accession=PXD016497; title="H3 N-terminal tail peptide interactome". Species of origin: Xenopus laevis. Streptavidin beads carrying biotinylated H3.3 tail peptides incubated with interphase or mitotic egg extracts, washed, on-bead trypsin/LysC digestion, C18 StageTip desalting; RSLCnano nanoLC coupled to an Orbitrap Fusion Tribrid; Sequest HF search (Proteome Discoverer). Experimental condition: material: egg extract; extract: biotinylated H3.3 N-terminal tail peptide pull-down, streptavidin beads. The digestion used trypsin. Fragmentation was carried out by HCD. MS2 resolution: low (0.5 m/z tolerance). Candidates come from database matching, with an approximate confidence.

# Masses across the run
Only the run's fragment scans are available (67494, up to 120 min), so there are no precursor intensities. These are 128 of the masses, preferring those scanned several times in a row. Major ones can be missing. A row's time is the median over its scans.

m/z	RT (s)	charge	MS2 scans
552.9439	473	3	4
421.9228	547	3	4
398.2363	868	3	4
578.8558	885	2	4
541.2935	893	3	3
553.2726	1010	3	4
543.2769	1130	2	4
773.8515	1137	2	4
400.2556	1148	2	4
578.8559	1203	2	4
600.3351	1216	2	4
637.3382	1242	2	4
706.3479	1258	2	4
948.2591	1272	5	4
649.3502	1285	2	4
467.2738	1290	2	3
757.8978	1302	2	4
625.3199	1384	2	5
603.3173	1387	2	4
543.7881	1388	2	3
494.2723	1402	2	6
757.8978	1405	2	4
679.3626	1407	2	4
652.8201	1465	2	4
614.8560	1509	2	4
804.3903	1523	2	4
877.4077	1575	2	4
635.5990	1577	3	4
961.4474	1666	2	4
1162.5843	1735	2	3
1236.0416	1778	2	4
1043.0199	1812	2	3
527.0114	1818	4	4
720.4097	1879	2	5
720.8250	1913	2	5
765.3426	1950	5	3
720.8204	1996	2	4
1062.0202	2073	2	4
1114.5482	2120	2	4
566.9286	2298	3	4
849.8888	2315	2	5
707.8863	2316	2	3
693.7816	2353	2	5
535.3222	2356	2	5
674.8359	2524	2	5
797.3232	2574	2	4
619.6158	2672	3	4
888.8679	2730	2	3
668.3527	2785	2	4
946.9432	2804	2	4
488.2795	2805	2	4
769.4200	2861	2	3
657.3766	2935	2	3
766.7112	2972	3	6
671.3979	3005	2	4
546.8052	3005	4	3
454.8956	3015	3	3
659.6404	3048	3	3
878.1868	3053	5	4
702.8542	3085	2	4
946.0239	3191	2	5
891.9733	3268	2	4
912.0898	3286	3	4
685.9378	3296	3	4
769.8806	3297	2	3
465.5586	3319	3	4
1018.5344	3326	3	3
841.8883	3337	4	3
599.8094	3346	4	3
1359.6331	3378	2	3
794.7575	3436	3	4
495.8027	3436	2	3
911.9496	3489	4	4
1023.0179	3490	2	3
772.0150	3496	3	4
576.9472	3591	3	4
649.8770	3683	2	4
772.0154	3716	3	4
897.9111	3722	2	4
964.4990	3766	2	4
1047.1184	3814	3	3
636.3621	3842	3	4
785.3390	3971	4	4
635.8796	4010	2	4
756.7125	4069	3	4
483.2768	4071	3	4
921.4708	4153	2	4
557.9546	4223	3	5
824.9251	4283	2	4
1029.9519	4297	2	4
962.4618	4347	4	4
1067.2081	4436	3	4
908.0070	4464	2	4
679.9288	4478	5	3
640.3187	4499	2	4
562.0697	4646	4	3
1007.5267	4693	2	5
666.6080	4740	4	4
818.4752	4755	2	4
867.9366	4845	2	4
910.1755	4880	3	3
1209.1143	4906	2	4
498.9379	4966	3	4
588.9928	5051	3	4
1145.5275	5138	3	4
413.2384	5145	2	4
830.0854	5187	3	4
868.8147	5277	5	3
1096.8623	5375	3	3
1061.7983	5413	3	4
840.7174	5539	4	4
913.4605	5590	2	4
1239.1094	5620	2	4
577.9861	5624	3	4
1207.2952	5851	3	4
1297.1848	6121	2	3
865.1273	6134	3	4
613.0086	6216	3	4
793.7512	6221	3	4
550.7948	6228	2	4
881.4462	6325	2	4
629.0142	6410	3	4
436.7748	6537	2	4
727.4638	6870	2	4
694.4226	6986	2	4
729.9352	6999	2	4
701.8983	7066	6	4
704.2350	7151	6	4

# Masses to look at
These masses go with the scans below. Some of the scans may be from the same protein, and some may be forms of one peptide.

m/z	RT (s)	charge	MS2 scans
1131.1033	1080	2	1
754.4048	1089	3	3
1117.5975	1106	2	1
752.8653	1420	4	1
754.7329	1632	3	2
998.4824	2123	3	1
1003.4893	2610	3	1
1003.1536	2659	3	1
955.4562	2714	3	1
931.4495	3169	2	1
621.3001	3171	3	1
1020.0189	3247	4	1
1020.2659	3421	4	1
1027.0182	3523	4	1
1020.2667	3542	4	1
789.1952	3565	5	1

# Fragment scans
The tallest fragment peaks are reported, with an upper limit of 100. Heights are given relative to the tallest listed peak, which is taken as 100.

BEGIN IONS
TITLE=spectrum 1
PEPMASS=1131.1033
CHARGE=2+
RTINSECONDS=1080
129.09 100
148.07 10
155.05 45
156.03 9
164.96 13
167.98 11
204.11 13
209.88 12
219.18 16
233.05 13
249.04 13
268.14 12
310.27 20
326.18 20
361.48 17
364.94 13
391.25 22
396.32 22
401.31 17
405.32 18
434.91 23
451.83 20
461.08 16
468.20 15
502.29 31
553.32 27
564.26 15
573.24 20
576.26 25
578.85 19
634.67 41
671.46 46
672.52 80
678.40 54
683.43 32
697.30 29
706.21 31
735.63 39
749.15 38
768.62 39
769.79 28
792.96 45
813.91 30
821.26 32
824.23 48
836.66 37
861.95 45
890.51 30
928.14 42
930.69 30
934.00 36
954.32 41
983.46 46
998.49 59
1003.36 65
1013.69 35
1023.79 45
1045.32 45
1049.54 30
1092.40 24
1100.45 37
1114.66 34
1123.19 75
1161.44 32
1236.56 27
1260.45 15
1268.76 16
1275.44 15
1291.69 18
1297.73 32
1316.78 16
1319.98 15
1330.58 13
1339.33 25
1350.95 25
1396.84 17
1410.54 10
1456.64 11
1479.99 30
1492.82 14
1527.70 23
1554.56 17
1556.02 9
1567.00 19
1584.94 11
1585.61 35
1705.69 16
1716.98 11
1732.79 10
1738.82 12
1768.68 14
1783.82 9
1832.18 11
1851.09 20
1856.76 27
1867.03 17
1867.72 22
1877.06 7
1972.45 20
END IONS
Suggested sequence: GPLKPNAGPGGGGTQTQQINQLK
Posterior probability: 90%
From: a variant or close relative of ATP-dependent RNA helicase ddx6 (ddx6, P54824)
Annotation: 129.09 y1-H2O; 155.05 b2; 268.14 b3; 396.32 b4; 502.29 y4; 678.40 b7; 735.63 b8; 1003.36 b12; 1100.45 y9; 1161.44 b14; 1768.68 y18; 1856.76 b20-NH3

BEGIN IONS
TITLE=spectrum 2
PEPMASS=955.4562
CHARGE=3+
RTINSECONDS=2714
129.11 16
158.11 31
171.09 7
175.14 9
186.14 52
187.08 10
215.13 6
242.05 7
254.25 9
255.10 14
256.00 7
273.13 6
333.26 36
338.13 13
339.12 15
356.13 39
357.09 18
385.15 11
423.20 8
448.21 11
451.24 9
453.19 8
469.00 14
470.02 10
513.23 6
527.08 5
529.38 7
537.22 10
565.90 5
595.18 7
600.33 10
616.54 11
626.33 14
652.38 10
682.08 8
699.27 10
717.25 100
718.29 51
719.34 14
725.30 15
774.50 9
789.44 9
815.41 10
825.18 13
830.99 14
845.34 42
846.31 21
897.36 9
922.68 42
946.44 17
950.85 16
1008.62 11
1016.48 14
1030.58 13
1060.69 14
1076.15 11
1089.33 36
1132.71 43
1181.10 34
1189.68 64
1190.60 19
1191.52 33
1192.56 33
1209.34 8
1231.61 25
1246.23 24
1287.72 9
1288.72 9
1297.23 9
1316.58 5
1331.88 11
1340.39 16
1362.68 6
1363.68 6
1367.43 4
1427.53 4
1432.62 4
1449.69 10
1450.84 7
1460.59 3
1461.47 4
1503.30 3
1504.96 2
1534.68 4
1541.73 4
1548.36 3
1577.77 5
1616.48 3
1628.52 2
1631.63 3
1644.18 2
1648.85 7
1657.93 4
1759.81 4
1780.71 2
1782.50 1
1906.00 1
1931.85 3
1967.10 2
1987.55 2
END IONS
Suggested sequence: NASTINSGSQQQAQSMSSVIKPGDDWK
Posterior probability: 99%
From: a variant or close relative of ATP-dependent RNA helicase ddx6 (ddx6, P54824)
Annotation: 129.11 y1-H2O; 158.11 a2; 186.14 b2; 255.10 b3-H2O; 273.13 b3; 333.26 y2; 356.13 b4-H2O; 423.20 y7²⁺; 448.21 y3; 529.38 y9²⁺; 616.54 y11²⁺; 682.08 y12²⁺; 699.27 y6-H2O or b14-H2O²⁺; 717.25 y6; 718.29 y6 M+1; 725.30 y13²⁺; 789.44 y14²⁺; 815.41 b9-NH3; 825.18 y15²⁺; 845.34 y7; 846.31 y7 M+1; 1060.69 y19²⁺; 1089.33 y20²⁺; 1132.71 y21²⁺; 1189.68 y22²⁺; 1209.34 b24²⁺; 1231.61 y11; 1246.23 y23²⁺; 1287.72 b13 or y24-H2O²⁺; 1340.39 y25²⁺; 1362.68 y12; 1363.68 y12 M+1; 1432.62 y13-NH3; 1449.69 y13; 1450.84 y13 M+1; 1577.77 y14; 1648.85 y15; 1759.81 y16-NH3

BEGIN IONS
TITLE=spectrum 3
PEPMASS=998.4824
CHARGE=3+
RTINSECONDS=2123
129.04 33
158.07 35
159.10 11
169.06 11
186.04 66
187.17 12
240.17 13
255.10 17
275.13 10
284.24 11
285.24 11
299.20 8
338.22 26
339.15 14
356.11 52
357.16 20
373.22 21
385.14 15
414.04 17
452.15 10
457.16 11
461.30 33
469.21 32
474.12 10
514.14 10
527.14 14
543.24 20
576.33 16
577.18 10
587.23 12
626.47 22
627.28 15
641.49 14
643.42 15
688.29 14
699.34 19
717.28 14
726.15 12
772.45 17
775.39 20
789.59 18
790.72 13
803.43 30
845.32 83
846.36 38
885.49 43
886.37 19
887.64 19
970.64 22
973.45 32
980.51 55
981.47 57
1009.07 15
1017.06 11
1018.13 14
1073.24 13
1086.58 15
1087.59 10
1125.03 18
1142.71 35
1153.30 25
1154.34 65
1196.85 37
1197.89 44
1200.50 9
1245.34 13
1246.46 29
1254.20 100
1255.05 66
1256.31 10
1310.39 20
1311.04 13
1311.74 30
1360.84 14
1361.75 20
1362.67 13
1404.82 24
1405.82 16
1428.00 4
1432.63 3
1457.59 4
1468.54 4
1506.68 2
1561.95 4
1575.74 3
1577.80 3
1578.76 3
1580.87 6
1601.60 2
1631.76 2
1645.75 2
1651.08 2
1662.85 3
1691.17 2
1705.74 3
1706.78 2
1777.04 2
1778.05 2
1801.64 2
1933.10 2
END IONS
Against scan 2, this peptide measures about 129.08 Da heavier. Recurring here: that scan's b2. Moved by the same mass, divided by the ion's charge: that scan's y13²⁺ to 789.59 (y14²⁺ here), y19²⁺ to 1125.03 (y20²⁺ here), y21²⁺ to 1196.85 (y22²⁺ here), y22²⁺ to 1254.20 (y23²⁺ here), y23²⁺ to 1311.04 (y24²⁺ here).
Suggested sequence: NASTINSGSQ[Deamidated]QQAQSMSSVIKPGDDWKK
Posterior probability: 55%
Next best: NASTINSGSQQ[Deamidated]QAQSMSSVIKPGDDWKK (prob. 15%); NASTINSGSQQQ[Deamidated]AQSMSSVIKPGDDWKK (prob. 15%); NASTINSGSQQQAQ[Deamidated]SMSSVIKPGDDWKK (prob. 5%)
The site of the modification is ambiguous.
From: a variant or close relative of ATP-dependent RNA helicase ddx6 (ddx6, P54824)
Annotation, assuming the first: 129.04 y1-H2O; 158.07 a2; 169.06 b2-NH3; 186.04 b2; 255.10 b3-H2O; 275.13 y2; 356.11 b4-H2O; 461.30 y3; 469.21 b5-H2O; 576.33 y4; 688.29 b7; 717.28 a8; 789.59 y14²⁺; 845.32 y7; 846.36 y7 M+1; 973.45 y8; 1017.06 y18²⁺; 1086.58 y9; 1087.59 y9 M+1; 1125.03 y20²⁺; 1196.85 y22²⁺; 1200.50 b12-NH3 or b24-H2O²⁺; 1254.20 y23²⁺; 1311.04 y24²⁺; 1404.82 y26²⁺; 1577.80 y14; 1578.76 y14 M+1; 1705.74 y15; 1706.78 y15 M+1; 1777.04 y16; 1778.05 y16 M+1

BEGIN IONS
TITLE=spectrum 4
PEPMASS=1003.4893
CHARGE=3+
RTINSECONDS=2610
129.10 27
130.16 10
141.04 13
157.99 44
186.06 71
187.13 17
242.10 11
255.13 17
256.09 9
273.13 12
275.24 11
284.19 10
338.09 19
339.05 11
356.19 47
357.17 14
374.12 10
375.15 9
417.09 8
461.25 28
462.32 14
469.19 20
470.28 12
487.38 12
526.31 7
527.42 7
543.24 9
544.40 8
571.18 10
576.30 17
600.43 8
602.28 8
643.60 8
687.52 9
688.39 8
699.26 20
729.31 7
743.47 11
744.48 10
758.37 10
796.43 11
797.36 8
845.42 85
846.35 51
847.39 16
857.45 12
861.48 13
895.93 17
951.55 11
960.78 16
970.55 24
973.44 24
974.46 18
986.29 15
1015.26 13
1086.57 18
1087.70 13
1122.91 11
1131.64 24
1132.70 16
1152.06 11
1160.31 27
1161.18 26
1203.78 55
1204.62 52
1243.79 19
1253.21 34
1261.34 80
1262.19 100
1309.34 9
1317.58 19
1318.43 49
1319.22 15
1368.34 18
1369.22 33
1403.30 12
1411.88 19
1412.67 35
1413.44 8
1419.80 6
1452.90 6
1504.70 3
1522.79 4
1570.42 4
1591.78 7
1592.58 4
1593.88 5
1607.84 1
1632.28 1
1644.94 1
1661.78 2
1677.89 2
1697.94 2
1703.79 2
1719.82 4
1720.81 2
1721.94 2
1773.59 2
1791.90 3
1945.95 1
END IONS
Against scan 2, the neutral mass is about 144.10 Da heavier. Recurring here: scan 2's b2 and b3. Moved by the same mass, divided by the ion's charge: that scan's y13 to 1593.88 (y14 here), y14²⁺ to 861.48 (y15²⁺ here), y22²⁺ to 1261.34 (y23²⁺ here), y23²⁺ to 1318.43 (y24²⁺ here), y25²⁺ to 1412.67 (y26²⁺ here).
Suggested sequence: NASTINSGSQQQAQSM[Oxidation]SSVIKPGDDWKK
Posterior probability: 99%
From: a variant or close relative of ATP-dependent RNA helicase ddx6 (ddx6, P54824)
Annotation: 129.10 y1-H2O; 157.99 a2; 186.06 b2; 255.13 b3-H2O; 273.13 b3; 275.24 y2; 356.19 b4-H2O; 357.17 b4-H2O M+1; 374.12 b4; 461.25 y3; 469.19 b5-H2O; 487.38 b5 or y8²⁺; 576.30 y4; 699.26 b14-H2O²⁺; 845.42 y7; 846.35 y7 M+1; 861.48 y15²⁺; 973.44 y8; 974.46 y8 M+1; 1086.57 y9; 1087.70 y9 M+1; 1152.06 y21-H2O²⁺; 1261.34 y23²⁺; 1309.34 y24-H2O²⁺; 1318.43 y24²⁺; 1403.30 y26-H2O²⁺; 1412.67 y26²⁺; 1593.88 y14; 1703.79 y15-H2O; 1719.82 b17-NH3; 1720.81 b17-NH3 M+1

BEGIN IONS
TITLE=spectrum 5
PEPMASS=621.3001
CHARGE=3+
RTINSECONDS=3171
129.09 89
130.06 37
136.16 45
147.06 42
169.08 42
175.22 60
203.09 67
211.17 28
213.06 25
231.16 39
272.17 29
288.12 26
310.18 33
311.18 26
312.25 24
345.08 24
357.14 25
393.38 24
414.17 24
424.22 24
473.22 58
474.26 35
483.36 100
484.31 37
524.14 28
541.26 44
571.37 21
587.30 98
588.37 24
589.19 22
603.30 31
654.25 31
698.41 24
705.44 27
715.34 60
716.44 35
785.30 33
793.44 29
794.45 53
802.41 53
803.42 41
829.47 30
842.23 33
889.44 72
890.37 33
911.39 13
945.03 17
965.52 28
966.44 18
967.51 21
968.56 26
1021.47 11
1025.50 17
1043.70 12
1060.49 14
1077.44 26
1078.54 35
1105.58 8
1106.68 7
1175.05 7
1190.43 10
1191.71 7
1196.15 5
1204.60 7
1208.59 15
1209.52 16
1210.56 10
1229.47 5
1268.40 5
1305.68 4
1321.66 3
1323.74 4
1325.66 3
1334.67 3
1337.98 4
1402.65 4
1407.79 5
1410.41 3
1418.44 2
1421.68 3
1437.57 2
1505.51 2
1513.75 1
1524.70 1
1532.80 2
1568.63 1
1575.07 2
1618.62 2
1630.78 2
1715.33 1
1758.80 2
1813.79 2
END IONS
Suggested sequence: TENPVLMGMSSQNGQLR
Posterior probability: 99%
From: ATP-dependent RNA helicase ddx6 (ddx6, P54824)
Annotation: 175.22 y1; 203.09 a2; 213.06 b2-H2O; 231.16 b2; 288.12 y2; 345.08 b3; 393.38 b7²⁺; 414.17 a4; 424.22 b4-H2O; 473.22 y4; 524.14 b5-NH3; 541.26 b5; 587.30 y5; 588.37 y5 M+1; 654.25 b6; 698.41 y6-NH3; 715.34 y6; 716.44 y6 M+1; 785.30 b7; 802.41 y7; 889.44 y8; 890.37 y8 M+1; 1060.49 b10; 1077.44 y10; 1208.59 y11; 1321.66 y12; 1402.65 y13-H2O

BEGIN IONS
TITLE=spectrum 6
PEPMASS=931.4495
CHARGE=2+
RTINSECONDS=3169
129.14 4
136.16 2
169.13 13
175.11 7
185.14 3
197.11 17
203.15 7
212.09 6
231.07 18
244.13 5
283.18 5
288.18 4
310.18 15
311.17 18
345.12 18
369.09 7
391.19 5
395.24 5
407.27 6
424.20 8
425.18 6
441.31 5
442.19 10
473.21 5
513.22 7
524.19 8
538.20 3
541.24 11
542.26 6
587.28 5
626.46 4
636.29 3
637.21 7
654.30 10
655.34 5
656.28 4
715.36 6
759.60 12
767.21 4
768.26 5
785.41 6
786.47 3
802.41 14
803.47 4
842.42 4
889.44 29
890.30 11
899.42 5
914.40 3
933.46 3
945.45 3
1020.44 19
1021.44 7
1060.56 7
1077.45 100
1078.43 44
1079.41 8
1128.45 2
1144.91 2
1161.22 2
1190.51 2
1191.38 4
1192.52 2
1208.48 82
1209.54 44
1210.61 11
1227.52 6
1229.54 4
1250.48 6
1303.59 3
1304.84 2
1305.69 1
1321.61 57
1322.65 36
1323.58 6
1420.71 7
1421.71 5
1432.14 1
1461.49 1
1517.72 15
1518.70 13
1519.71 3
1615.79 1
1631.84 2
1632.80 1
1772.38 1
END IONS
The same neutral mass as scan 5, in a different charge state and at about the same time. Recurring here: that scan's y4, y5, y6, y7, y8, y10, y11 and y12.
Suggested sequence: TENPVLMGMSSQNGQLR
Posterior probability: 99%
From: ATP-dependent RNA helicase ddx6 (ddx6, P54824)
Annotation: 175.11 y1; 203.15 a2; 231.07 b2; 288.18 y2; 345.12 b3; 424.20 b4-H2O; 442.19 b4; 473.21 y4; 513.22 a5; 524.19 b5-NH3; 541.24 b5; 587.28 y5; 626.46 a6; 636.29 b6-H2O; 637.21 b6-NH3; 654.30 b6; 655.34 b6 M+1; 715.36 y6; 759.60 y14²⁺; 767.21 b7-H2O; 768.26 b7-NH3; 802.41 y7; 803.47 y7 M+1; 842.42 b8; 889.44 y8; 890.30 y8 M+1; 945.45 a9; 1020.44 y9; 1021.44 y9 M+1; 1077.45 y10; 1078.43 y10 M+1; 1190.51 y11-H2O; 1208.48 y11; 1209.54 y11 M+1; 1303.59 y12-H2O; 1321.61 y12; 1322.65 y12 M+1; 1420.71 y13; 1421.71 y13 M+1; 1517.72 y14; 1518.70 y14 M+1

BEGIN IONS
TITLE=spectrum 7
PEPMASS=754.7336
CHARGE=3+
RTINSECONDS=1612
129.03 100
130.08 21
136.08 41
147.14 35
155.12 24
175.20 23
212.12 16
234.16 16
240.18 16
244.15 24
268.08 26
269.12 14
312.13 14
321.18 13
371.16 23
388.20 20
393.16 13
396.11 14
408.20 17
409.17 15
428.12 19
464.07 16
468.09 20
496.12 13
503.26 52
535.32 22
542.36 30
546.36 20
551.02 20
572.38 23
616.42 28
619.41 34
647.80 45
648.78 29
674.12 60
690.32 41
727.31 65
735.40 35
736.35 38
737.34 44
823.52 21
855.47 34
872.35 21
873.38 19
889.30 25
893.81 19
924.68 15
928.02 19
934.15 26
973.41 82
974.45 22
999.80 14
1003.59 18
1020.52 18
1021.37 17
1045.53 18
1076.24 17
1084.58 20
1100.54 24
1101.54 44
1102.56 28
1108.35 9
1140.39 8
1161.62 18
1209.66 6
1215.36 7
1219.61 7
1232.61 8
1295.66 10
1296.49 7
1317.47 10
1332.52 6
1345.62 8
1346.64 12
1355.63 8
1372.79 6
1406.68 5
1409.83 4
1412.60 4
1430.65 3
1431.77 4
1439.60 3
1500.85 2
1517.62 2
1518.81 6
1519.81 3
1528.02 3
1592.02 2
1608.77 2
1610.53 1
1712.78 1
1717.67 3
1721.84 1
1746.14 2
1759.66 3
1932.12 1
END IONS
Compared with scan 1, the neutral mass is about 0.99 Da heavier. Recurring here: that scan's b2, b3, b4, b8, b12 and b14.
Suggested sequence: GPLKPNAGPGGGGTQTQQIN[Deamidated]QLK
Posterior probability: 90%
Next best: GPLKPNAGPGGGGTQTQQINQ[Deamidated]LK (prob. 5%)
The site of the modification is ambiguous.
From: a variant or close relative of ATP-dependent RNA helicase ddx6 (ddx6, P54824)
Annotation, assuming the first: 129.03 y1-H2O; 147.14 y1; 155.12 b2; 240.18 a3; 268.08 b3; 371.16 y3-NH3; 388.20 y3; 396.11 b4; 503.26 y4; 572.38 b14-H2O²⁺; 616.42 y5; 727.31 y6-NH3; 735.40 b8; 855.47 y7-NH3; 872.35 y7 or b10-NH3; 889.30 b10; 934.15 y19²⁺; 973.41 y8; 974.45 y8 M+1; 1003.59 b12; 1045.53 y21-H2O²⁺; 1084.58 y9-NH3; 1101.54 y9; 1102.56 y9 M+1; 1161.62 b14; 1355.63 y13-H2O; 1372.79 b16-H2O; 1412.60 y14-H2O; 1430.65 y14; 1500.85 b17-H2O; 1518.81 b17; 1519.81 b17 M+1; 1759.66 b19

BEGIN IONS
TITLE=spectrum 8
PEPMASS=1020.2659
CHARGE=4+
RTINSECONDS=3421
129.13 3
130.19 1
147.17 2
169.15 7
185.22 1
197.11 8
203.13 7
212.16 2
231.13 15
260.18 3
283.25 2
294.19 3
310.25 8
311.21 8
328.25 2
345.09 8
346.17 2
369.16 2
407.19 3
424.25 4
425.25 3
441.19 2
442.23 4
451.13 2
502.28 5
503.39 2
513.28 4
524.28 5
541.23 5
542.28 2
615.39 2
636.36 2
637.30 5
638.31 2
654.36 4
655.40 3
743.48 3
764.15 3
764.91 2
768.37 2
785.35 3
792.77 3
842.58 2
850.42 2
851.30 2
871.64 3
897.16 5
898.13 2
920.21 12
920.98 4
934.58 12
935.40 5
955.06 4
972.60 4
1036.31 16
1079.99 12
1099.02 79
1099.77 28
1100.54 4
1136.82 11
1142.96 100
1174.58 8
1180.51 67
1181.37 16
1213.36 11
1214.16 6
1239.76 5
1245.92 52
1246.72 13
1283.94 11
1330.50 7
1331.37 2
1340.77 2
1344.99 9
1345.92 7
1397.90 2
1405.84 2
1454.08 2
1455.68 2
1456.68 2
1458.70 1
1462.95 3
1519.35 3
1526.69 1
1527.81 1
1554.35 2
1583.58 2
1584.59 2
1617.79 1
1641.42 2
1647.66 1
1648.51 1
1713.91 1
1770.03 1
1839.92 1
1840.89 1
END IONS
Relative to scan 6, the neutral mass is about 2216.15 Da heavier. The peaks in common include that scan's b2, b3, b4, b5, b6 and b8.
Suggested sequence: TENPVLMGMSSQN[Deamidated]GQLRGPLKPSAGPGGGGTQTQQINQLK
Posterior probability: 60%
Next best: TENPVLMGMSSQNGQLRGPLKPSAGPGGGGTQ[Deamidated]TQQINQLK (prob. 10%); TENPVLMGMSSQNGQ[Deamidated]LRGPLKPSAGPGGGGTQTQQINQLK (prob. 5%)
The site of the modification is ambiguous.
From: ATP-dependent RNA helicase ddx6 (ddx6, P54824), if the peptide is right
Annotation, assuming the first: 129.13 y1-H2O; 203.13 a2; 231.13 b2; 260.18 y2; 345.09 b3; 424.25 b4-H2O; 442.23 b4; 502.28 y4; 503.39 y4 M+1; 513.28 a5; 524.28 b5-NH3; 541.23 b5; 542.28 b5 M+1; 615.39 y5; 637.30 b6-NH3; 638.31 b6-NH3 M+1; 654.36 b6; 743.48 y6; 764.15 y15²⁺; 768.37 b7-NH3; 785.35 b7; 842.58 b8; 920.21 y19²⁺; 972.60 y8; 1036.31 b32³⁺ or y31³⁺; 1079.99 y32³⁺ or y22-H2O²⁺; 1099.02 y33³⁺; 1344.99 y27²⁺ or b27-H2O²⁺

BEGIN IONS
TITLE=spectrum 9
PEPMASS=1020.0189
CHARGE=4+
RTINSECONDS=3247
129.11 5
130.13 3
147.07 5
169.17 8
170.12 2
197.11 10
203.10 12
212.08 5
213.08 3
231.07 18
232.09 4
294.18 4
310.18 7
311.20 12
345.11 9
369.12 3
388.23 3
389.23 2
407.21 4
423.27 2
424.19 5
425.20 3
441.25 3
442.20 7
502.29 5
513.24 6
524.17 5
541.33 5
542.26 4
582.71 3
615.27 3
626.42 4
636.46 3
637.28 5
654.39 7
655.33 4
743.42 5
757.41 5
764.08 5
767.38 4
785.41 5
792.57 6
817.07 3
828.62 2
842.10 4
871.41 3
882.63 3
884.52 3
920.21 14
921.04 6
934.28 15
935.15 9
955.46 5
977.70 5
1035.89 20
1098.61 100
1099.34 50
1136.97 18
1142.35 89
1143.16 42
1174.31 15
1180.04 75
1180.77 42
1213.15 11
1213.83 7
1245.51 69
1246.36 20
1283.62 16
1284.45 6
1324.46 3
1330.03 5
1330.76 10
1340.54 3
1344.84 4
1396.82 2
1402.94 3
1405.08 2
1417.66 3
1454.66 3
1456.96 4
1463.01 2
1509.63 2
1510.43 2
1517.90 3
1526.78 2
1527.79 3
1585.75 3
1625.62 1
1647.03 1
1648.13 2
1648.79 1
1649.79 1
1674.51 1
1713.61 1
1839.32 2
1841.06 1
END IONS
Relative to scan 6, this peptide measures about 2215.16 Da heavier. Recurring here: that scan's b2, b3, b4, b5 and b6.
Suggested sequence: TENPVLMGMSSQNGQLRGPLKPSAGPGGGGTQTQQINQLK
Posterior probability: 99%
From: ATP-dependent RNA helicase ddx6 (ddx6, P54824)
Annotation: 129.11 y1-H2O; 147.07 y1; 203.10 a2; 231.07 b2; 345.11 b3; 388.23 y3; 424.19 b4-H2O; 442.20 b4; 502.29 y4; 524.17 b5-NH3; 541.33 b5; 615.27 y5; 637.28 b6-NH3; 654.39 b6; 743.42 y6; 764.08 y15²⁺; 767.38 b7-H2O; 785.41 b7; 792.57 y16²⁺; 920.21 y19²⁺; 1035.89 y31³⁺ or b32³⁺; 1098.61 y33³⁺; 1142.35 y34³⁺; 1180.04 y35³⁺; 1526.78 y15

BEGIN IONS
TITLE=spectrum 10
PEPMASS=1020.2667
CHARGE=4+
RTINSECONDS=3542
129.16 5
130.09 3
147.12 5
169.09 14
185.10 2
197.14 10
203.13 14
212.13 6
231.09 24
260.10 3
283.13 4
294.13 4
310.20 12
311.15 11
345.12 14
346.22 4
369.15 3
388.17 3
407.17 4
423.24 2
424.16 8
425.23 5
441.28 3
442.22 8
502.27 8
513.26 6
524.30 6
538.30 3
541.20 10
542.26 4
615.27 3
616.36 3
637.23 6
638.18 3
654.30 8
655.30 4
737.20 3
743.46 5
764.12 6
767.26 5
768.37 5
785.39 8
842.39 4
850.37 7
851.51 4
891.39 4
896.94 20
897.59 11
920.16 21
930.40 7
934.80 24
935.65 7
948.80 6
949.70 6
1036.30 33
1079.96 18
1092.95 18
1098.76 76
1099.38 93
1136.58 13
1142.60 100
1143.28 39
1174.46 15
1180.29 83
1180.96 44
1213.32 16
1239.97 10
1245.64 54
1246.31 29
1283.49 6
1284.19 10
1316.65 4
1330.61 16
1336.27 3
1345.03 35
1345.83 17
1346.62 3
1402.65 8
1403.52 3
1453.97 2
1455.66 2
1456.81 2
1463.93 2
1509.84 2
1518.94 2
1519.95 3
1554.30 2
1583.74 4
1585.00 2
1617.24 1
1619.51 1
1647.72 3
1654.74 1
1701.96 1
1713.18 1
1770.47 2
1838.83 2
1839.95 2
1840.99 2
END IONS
Suggested sequence: TENPVLMGMSSQN[Deamidated]GQLRGPLKPSAGPGGGGTQTQQINQLK
Posterior probability: 45%
Next best: TENPVLMGMSSQNGQ[Deamidated]LRGPLKPSAGPGGGGTQTQQINQLK (prob. 10%); TENPVLMGMSSQNGQLRGPLKPSAGPGGGGTQTQ[Deamidated]QINQLK (prob. 5%); TENPVLMGMSSQNGQLRGPLKPSAGPGGGGTQ[Deamidated]TQQINQLK (prob. 5%)
The site of the modification is ambiguous.
From: ATP-dependent RNA helicase ddx6 (ddx6, P54824), if the peptide is right
Annotation, assuming the first: 129.16 y1-H2O; 147.12 y1; 203.13 a2; 231.09 b2; 260.10 y2; 345.12 b3; 388.17 y3; 424.16 b4-H2O; 442.22 b4; 502.27 y4; 524.30 b5-NH3; 541.20 b5; 542.26 b5 M+1; 615.27 y5; 637.23 b6-NH3; 638.18 b6-NH3 M+1; 654.30 b6; 655.30 b6 M+1; 743.46 y6; 764.12 y15²⁺; 768.37 b7-NH3; 785.39 b7; 842.39 b8; 896.94 y27³⁺ or b27-H2O³⁺; 920.16 y19²⁺; 1036.30 b32³⁺ or y31³⁺; 1079.96 y32³⁺ or y22-H2O²⁺; 1092.95 y33-H2O³⁺ or y33-NH3³⁺; 1098.76 y33³⁺; 1136.58 y34-H2O³⁺ or y34-NH3³⁺; 1142.60 y34³⁺; 1180.29 y35³⁺; 1245.64 y37³⁺; 1345.03 y27²⁺; 1583.74 y16; 1838.83 y19; 1839.95 y19 M+1

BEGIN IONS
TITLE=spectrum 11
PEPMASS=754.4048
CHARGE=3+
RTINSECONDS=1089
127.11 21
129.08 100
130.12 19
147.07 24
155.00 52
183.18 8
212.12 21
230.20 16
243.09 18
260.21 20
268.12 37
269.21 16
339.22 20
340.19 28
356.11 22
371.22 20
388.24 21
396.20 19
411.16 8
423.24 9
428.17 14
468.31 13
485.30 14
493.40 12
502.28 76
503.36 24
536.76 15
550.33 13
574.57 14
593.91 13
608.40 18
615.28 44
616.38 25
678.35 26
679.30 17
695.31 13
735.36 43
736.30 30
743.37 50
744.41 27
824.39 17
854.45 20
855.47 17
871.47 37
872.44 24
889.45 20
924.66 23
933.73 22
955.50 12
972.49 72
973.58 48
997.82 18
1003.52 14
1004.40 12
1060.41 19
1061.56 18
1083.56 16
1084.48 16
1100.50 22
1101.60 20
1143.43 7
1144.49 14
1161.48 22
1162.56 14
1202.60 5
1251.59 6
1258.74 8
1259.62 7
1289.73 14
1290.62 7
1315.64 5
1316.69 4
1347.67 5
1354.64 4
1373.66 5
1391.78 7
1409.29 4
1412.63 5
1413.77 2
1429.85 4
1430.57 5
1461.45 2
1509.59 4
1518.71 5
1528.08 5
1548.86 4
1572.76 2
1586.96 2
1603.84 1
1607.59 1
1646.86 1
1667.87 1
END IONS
The same neutral mass as scan 1, at another charge and at about the same time. Recurring here: that scan's b3, b4, b7, b8, b12, b14, y4 and y9.
Suggested sequence: GPLKPNAGPGGGGTQTQQINQLK
Posterior probability: 99%
From: a variant or close relative of ATP-dependent RNA helicase ddx6 (ddx6, P54824)
Annotation: 127.11 a2; 129.08 y1-H2O; 147.07 y1; 155.00 b2; 243.09 y2-NH3; 260.21 y2; 268.12 b3; 340.19 b7²⁺; 371.22 y3-NH3; 388.24 y3; 396.20 b4; 485.30 y4-NH3; 493.40 b12-H2O²⁺ or b5; 502.28 y4; 503.36 y4 M+1; 615.28 y5; 678.35 b7; 735.36 b8; 743.37 y6; 744.41 y6 M+1; 824.39 b18²⁺; 854.45 y7-NH3; 871.47 y7; 889.45 b10; 924.66 y19-H2O²⁺; 933.73 y19²⁺; 955.50 y8-NH3; 972.49 y8; 973.58 y8 M+1; 997.82 y20²⁺; 1003.52 b12; 1060.41 b13; 1083.56 y9-NH3; 1100.50 y9; 1144.49 b14-NH3; 1161.48 b14; 1162.56 b14 M+1; 1258.74 y11; 1259.62 y11 M+1; 1289.73 b15; 1290.62 b15 M+1; 1315.64 y12; 1316.69 y12 M+1; 1354.64 y13-H2O; 1373.66 b16-NH3; 1412.63 y14-NH3; 1413.77 y14-NH3 M+1; 1429.85 y14; 1518.71 b17; 1646.86 b18

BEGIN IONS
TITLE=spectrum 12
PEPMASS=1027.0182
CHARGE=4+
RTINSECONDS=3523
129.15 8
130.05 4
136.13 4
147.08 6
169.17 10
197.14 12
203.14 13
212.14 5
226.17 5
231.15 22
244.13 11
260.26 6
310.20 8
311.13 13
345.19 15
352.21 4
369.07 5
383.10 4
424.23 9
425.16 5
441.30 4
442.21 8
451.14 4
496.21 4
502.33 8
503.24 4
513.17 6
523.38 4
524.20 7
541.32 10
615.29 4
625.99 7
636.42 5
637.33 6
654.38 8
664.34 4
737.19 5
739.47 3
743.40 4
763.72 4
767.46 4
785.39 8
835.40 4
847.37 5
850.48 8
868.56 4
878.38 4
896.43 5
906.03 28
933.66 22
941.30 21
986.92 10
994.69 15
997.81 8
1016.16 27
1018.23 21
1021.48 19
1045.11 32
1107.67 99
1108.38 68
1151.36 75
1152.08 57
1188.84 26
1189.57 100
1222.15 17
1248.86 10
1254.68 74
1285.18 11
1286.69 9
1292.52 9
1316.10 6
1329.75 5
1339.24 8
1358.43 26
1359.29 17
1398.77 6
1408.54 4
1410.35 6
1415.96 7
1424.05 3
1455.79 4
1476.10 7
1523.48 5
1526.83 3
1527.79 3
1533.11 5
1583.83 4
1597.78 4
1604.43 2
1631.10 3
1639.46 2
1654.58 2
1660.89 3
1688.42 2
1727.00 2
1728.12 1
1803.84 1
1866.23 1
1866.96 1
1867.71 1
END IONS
Against scan 11, this peptide measures about 1843.85 Da heavier. Shared peaks include that scan's y1, y2, y4, y5, y6, y19²⁺ and y20²⁺.
Suggested sequence: TENPVLMGMSSQN[Deamidated]GQLRGPLKPNAGPGGGGTQTQQINQLK
Posterior probability: 70%
Next best: TENPVLMGMSSQNGQLRGPLKPN[Deamidated]AGPGGGGTQTQQINQLK (prob. 10%)
The site of the modification is ambiguous.
From: a variant or close relative of ATP-dependent RNA helicase ddx6 (ddx6, P54824), if the peptide is right
Annotation, assuming the first: 129.15 y1-H2O; 147.08 y1; 203.14 a2; 231.15 b2; 260.26 y2; 345.19 b3; 424.23 b4-H2O; 442.21 b4; 502.33 y4; 523.38 b5-H2O; 524.20 b5-NH3; 541.32 b5; 615.29 y5; 636.42 b6-H2O; 637.33 b6-NH3; 654.38 b6; 743.40 y6; 767.46 b7-H2O; 785.39 b7; 906.03 y27³⁺ or b27-H2O³⁺; 933.66 y19²⁺; 986.92 y29³⁺; 997.81 y20²⁺; 1016.16 y30³⁺; 1107.67 y33³⁺; 1151.36 y34³⁺; 1222.15 y36³⁺; 1254.68 y37³⁺; 1292.52 y38³⁺; 1358.43 y27²⁺ or b27-H2O²⁺; 1523.48 y30²⁺; 1526.83 y15; 1527.79 y15 M+1; 1583.83 y16

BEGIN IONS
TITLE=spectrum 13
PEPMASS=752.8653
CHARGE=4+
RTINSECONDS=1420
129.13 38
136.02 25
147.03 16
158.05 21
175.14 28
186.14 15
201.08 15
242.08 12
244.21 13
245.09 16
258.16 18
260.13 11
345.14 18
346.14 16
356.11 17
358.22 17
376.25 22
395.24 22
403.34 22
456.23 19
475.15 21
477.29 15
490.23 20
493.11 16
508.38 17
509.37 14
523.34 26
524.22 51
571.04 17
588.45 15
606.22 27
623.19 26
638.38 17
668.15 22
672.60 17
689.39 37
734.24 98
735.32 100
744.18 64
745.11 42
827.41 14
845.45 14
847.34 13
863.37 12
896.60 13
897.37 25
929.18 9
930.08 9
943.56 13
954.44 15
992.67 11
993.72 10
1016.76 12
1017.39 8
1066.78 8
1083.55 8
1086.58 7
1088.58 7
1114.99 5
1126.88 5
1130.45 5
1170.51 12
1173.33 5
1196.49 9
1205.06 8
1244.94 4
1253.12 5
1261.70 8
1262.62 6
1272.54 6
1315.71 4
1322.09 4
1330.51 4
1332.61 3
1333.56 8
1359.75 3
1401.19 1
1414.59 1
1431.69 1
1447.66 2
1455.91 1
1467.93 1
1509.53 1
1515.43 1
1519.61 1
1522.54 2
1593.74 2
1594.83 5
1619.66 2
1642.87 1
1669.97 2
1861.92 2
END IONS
The same neutral mass as scan 4, in a different charge state, but 20 min earlier. The peaks in common include that scan's b2, y7, y9, y14 and y23²⁺.
Suggested sequence: NASTINSGSQQQAQSM[Oxidation]SSVIKPGDDWKK
Posterior probability: 99%
From: a variant or close relative of ATP-dependent RNA helicase ddx6 (ddx6, P54824)
Annotation: 129.13 y1-H2O; 147.03 y1; 158.05 a2; 186.14 b2; 244.21 b5²⁺; 245.09 a3; 258.16 y2-NH3; 356.11 b4-H2O; 827.41 y7-H2O; 845.45 y7; 897.37 y16²⁺; 1086.58 y9; 1088.58 b11; 1205.06 y22²⁺; 1261.70 y23²⁺; 1272.54 y11; 1359.75 y12; 1447.66 y27²⁺; 1593.74 y14

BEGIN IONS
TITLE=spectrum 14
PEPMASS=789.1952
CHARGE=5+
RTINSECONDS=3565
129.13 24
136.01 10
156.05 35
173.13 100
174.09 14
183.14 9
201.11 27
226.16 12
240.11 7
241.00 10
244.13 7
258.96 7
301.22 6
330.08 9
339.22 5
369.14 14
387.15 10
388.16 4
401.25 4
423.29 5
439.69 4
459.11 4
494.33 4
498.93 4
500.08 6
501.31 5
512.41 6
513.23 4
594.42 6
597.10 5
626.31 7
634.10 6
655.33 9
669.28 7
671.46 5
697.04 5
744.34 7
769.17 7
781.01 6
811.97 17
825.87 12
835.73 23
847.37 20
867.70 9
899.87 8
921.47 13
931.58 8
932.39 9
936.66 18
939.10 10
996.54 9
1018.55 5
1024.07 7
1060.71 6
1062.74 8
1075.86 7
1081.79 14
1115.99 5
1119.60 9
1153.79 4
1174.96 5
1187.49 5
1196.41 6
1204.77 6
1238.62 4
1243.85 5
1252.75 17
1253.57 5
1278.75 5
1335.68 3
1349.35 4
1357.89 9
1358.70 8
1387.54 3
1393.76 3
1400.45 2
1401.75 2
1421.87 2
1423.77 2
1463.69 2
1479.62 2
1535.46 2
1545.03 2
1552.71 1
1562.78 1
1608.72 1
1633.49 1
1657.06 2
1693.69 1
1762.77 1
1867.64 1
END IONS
Suggested sequence: SIEEQLGTEIKPIPSSIDKNLYVAEYHSESGENKH
Posterior probability: 99%
From: a variant or close relative of ATP-dependent RNA helicase ddx6 (ddx6, P54824)
Annotation: 136.01 Imm-Y; 156.05 y1; 173.13 a2; 183.14 b2-H2O; 201.11 b2; 330.08 b3; 459.11 b4; 594.42 y10²⁺; 671.46 y6; 811.97 b15²⁺; 835.73 y22³⁺; 939.10 y16²⁺; 1060.71 y18²⁺; 1062.74 y28³⁺; 1081.79 b20-H2O²⁺ or y29³⁺; 1119.60 y30³⁺; 1187.49 y10; 1252.75 y22²⁺; 1357.89 y24²⁺; 1387.54 y12; 1762.77 y15

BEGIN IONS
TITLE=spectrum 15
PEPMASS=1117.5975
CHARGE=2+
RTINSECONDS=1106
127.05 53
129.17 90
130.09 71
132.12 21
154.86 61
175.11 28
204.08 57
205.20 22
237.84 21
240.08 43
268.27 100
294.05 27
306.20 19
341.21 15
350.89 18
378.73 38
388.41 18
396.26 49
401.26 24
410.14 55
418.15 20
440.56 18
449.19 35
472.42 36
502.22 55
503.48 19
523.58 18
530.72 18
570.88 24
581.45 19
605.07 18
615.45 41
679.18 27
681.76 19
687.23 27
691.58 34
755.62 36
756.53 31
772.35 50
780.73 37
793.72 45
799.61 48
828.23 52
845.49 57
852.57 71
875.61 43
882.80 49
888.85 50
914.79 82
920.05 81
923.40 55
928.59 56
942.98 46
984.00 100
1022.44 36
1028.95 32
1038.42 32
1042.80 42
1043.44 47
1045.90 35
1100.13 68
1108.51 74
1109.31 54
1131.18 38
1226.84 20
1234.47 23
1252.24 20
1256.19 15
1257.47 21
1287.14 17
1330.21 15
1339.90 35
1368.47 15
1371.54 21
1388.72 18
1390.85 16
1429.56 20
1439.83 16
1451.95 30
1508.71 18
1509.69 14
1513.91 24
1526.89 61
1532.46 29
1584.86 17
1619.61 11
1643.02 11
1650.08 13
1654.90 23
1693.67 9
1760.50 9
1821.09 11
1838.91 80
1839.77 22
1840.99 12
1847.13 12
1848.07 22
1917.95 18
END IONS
Relative to scan 9, the neutral mass is about 1842.87 Da lighter. Recurring here: that scan's y3, y4, y5, y15 and y19²⁺.
Suggested sequence: GPLKPSAGPGGGGTQTQQINQLK
Posterior probability: 99%
From: ATP-dependent RNA helicase ddx6 (ddx6, P54824)
Annotation: 127.05 a2; 129.17 y1-H2O; 154.86 b2; 240.08 a3; 268.27 b3; 388.41 y3; 396.26 b4; 502.22 y4; 615.45 y5; 687.23 y13²⁺; 828.23 y17²⁺; 845.49 b10-NH3; 920.05 y19²⁺; 984.00 y20²⁺; 1108.51 precursor-H2O²⁺; 1429.56 y14; 1508.71 y15-H2O; 1509.69 y15-H2O M+1; 1526.89 y15; 1619.61 b18; 1654.90 y17; 1838.91 y19; 1839.77 y19 M+1; 1847.13 b20

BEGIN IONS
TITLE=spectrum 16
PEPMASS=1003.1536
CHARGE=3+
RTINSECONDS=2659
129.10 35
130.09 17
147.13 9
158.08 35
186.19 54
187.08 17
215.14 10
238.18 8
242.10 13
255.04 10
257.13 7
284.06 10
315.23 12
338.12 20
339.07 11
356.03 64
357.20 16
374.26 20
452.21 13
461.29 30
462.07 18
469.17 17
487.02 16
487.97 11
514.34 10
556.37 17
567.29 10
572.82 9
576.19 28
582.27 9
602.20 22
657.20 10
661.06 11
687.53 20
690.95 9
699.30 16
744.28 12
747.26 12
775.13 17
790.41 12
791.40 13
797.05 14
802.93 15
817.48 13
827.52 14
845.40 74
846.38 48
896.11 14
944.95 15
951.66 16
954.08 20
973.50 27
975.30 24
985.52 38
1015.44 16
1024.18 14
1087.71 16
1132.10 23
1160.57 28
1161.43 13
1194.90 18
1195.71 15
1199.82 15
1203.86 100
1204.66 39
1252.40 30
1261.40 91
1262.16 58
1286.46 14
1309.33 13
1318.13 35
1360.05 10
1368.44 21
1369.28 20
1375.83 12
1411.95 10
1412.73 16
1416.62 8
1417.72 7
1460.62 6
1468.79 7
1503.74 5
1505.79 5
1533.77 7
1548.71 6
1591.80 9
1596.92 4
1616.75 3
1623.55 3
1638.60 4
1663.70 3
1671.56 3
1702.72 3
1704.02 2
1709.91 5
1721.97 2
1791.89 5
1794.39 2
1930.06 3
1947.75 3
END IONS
Suggested sequence: NASTINSGSQQQAQ[Deamidated]SMSSIIKPGDDWKK
Posterior probability: 30%
Next best: NASTINSGSQ[Deamidated]QQAQSMSSIIKPGDDWKK (prob. 20%); NASTIN[Deamidated]SGSQQQAQSMSSIIKPGDDWKK (prob. 20%); NASTINSGSQQQ[Deamidated]AQSMSSIIKPGDDWKK (prob. 10%)
The site of the modification is ambiguous.
From: ATP-dependent RNA helicase ddx6 (ddx6, P54824)
Annotation, assuming the first: 129.10 y1-H2O; 147.13 y1; 158.08 a2; 186.19 b2; 255.04 b3-H2O; 257.13 y2-H2O; 356.03 b4-H2O; 357.20 b4-H2O M+1; 374.26 b4; 461.29 y3; 469.17 b5-H2O; 576.19 y4; 687.53 y12²⁺; 845.40 y7; 846.38 y7 M+1; 951.66 y17-H2O²⁺; 973.50 y8; 1132.10 y20²⁺; 1160.57 y21²⁺; 1199.82 y10; 1203.86 y22²⁺; 1261.40 y23²⁺; 1286.46 y11; 1318.13 y24²⁺; 1368.44 y25²⁺; 1411.95 y26²⁺; 1416.62 b14; 1417.72 b14 M+1; 1503.74 b15; 1591.80 y14; 1616.75 b16-H2O; 1702.72 y15-H2O; 1721.97 b17; 1791.89 y16

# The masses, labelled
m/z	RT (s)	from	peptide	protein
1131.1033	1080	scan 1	GPLKPNAGPGGGGTQTQQINQLK	a variant or close relative of ddx6
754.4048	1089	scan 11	GPLKPNAGPGGGGTQTQQINQLK	a variant or close relative of ddx6
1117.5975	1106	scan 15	GPLKPSAGPGGGGTQTQQINQLK	ddx6
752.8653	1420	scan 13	NASTINSGSQQQAQSM[Oxidation]SSVIKPGDDWKK	a variant or close relative of ddx6
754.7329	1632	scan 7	GPLKPNAGPGGGGTQTQQIN[Deamidated]QLK (site uncertain)	a variant or close relative of ddx6
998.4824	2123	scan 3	NASTINSGSQ[Deamidated]QQAQSMSSVIKPGDDWKK (site uncertain)	a variant or close relative of ddx6
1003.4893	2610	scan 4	NASTINSGSQQQAQSM[Oxidation]SSVIKPGDDWKK	a variant or close relative of ddx6
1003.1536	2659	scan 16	NASTINSGSQQQAQ[Deamidated]SMSSIIKPGDDWKK (site uncertain)	ddx6
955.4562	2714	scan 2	NASTINSGSQQQAQSMSSVIKPGDDWK	a variant or close relative of ddx6
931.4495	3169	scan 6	TENPVLMGMSSQNGQLR	ddx6
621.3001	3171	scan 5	TENPVLMGMSSQNGQLR	ddx6
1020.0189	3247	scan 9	TENPVLMGMSSQNGQLRGPLKPSAGPGGGGTQTQQINQLK	ddx6
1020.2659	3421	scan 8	TENPVLMGMSSQN[Deamidated]GQLRGPLKPSAGPGGGGTQTQQINQLK (uncertain)	ddx6, if the peptide is right
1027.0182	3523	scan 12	TENPVLMGMSSQN[Deamidated]GQLRGPLKPNAGPGGGGTQTQQINQLK (uncertain)	a variant or close relative of ddx6, if the peptide is right
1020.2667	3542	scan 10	TENPVLMGMSSQN[Deamidated]GQLRGPLKPSAGPGGGGTQTQQINQLK (only a guess)	ddx6, if the peptide is right
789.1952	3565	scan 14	SIEEQLGTEIKPIPSSIDKNLYVAEYHSESGENKH	a variant or close relative of ddx6

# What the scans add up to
- Scans 1, 2, 3, 4, 5, 6, 7, 9, 11, 13, 14, 15 and 16: 8 peptides of ATP-dependent RNA helicase ddx6 (ddx6, P54824) or of its close relatives. Scans 8, 10 and 12 may belong here too.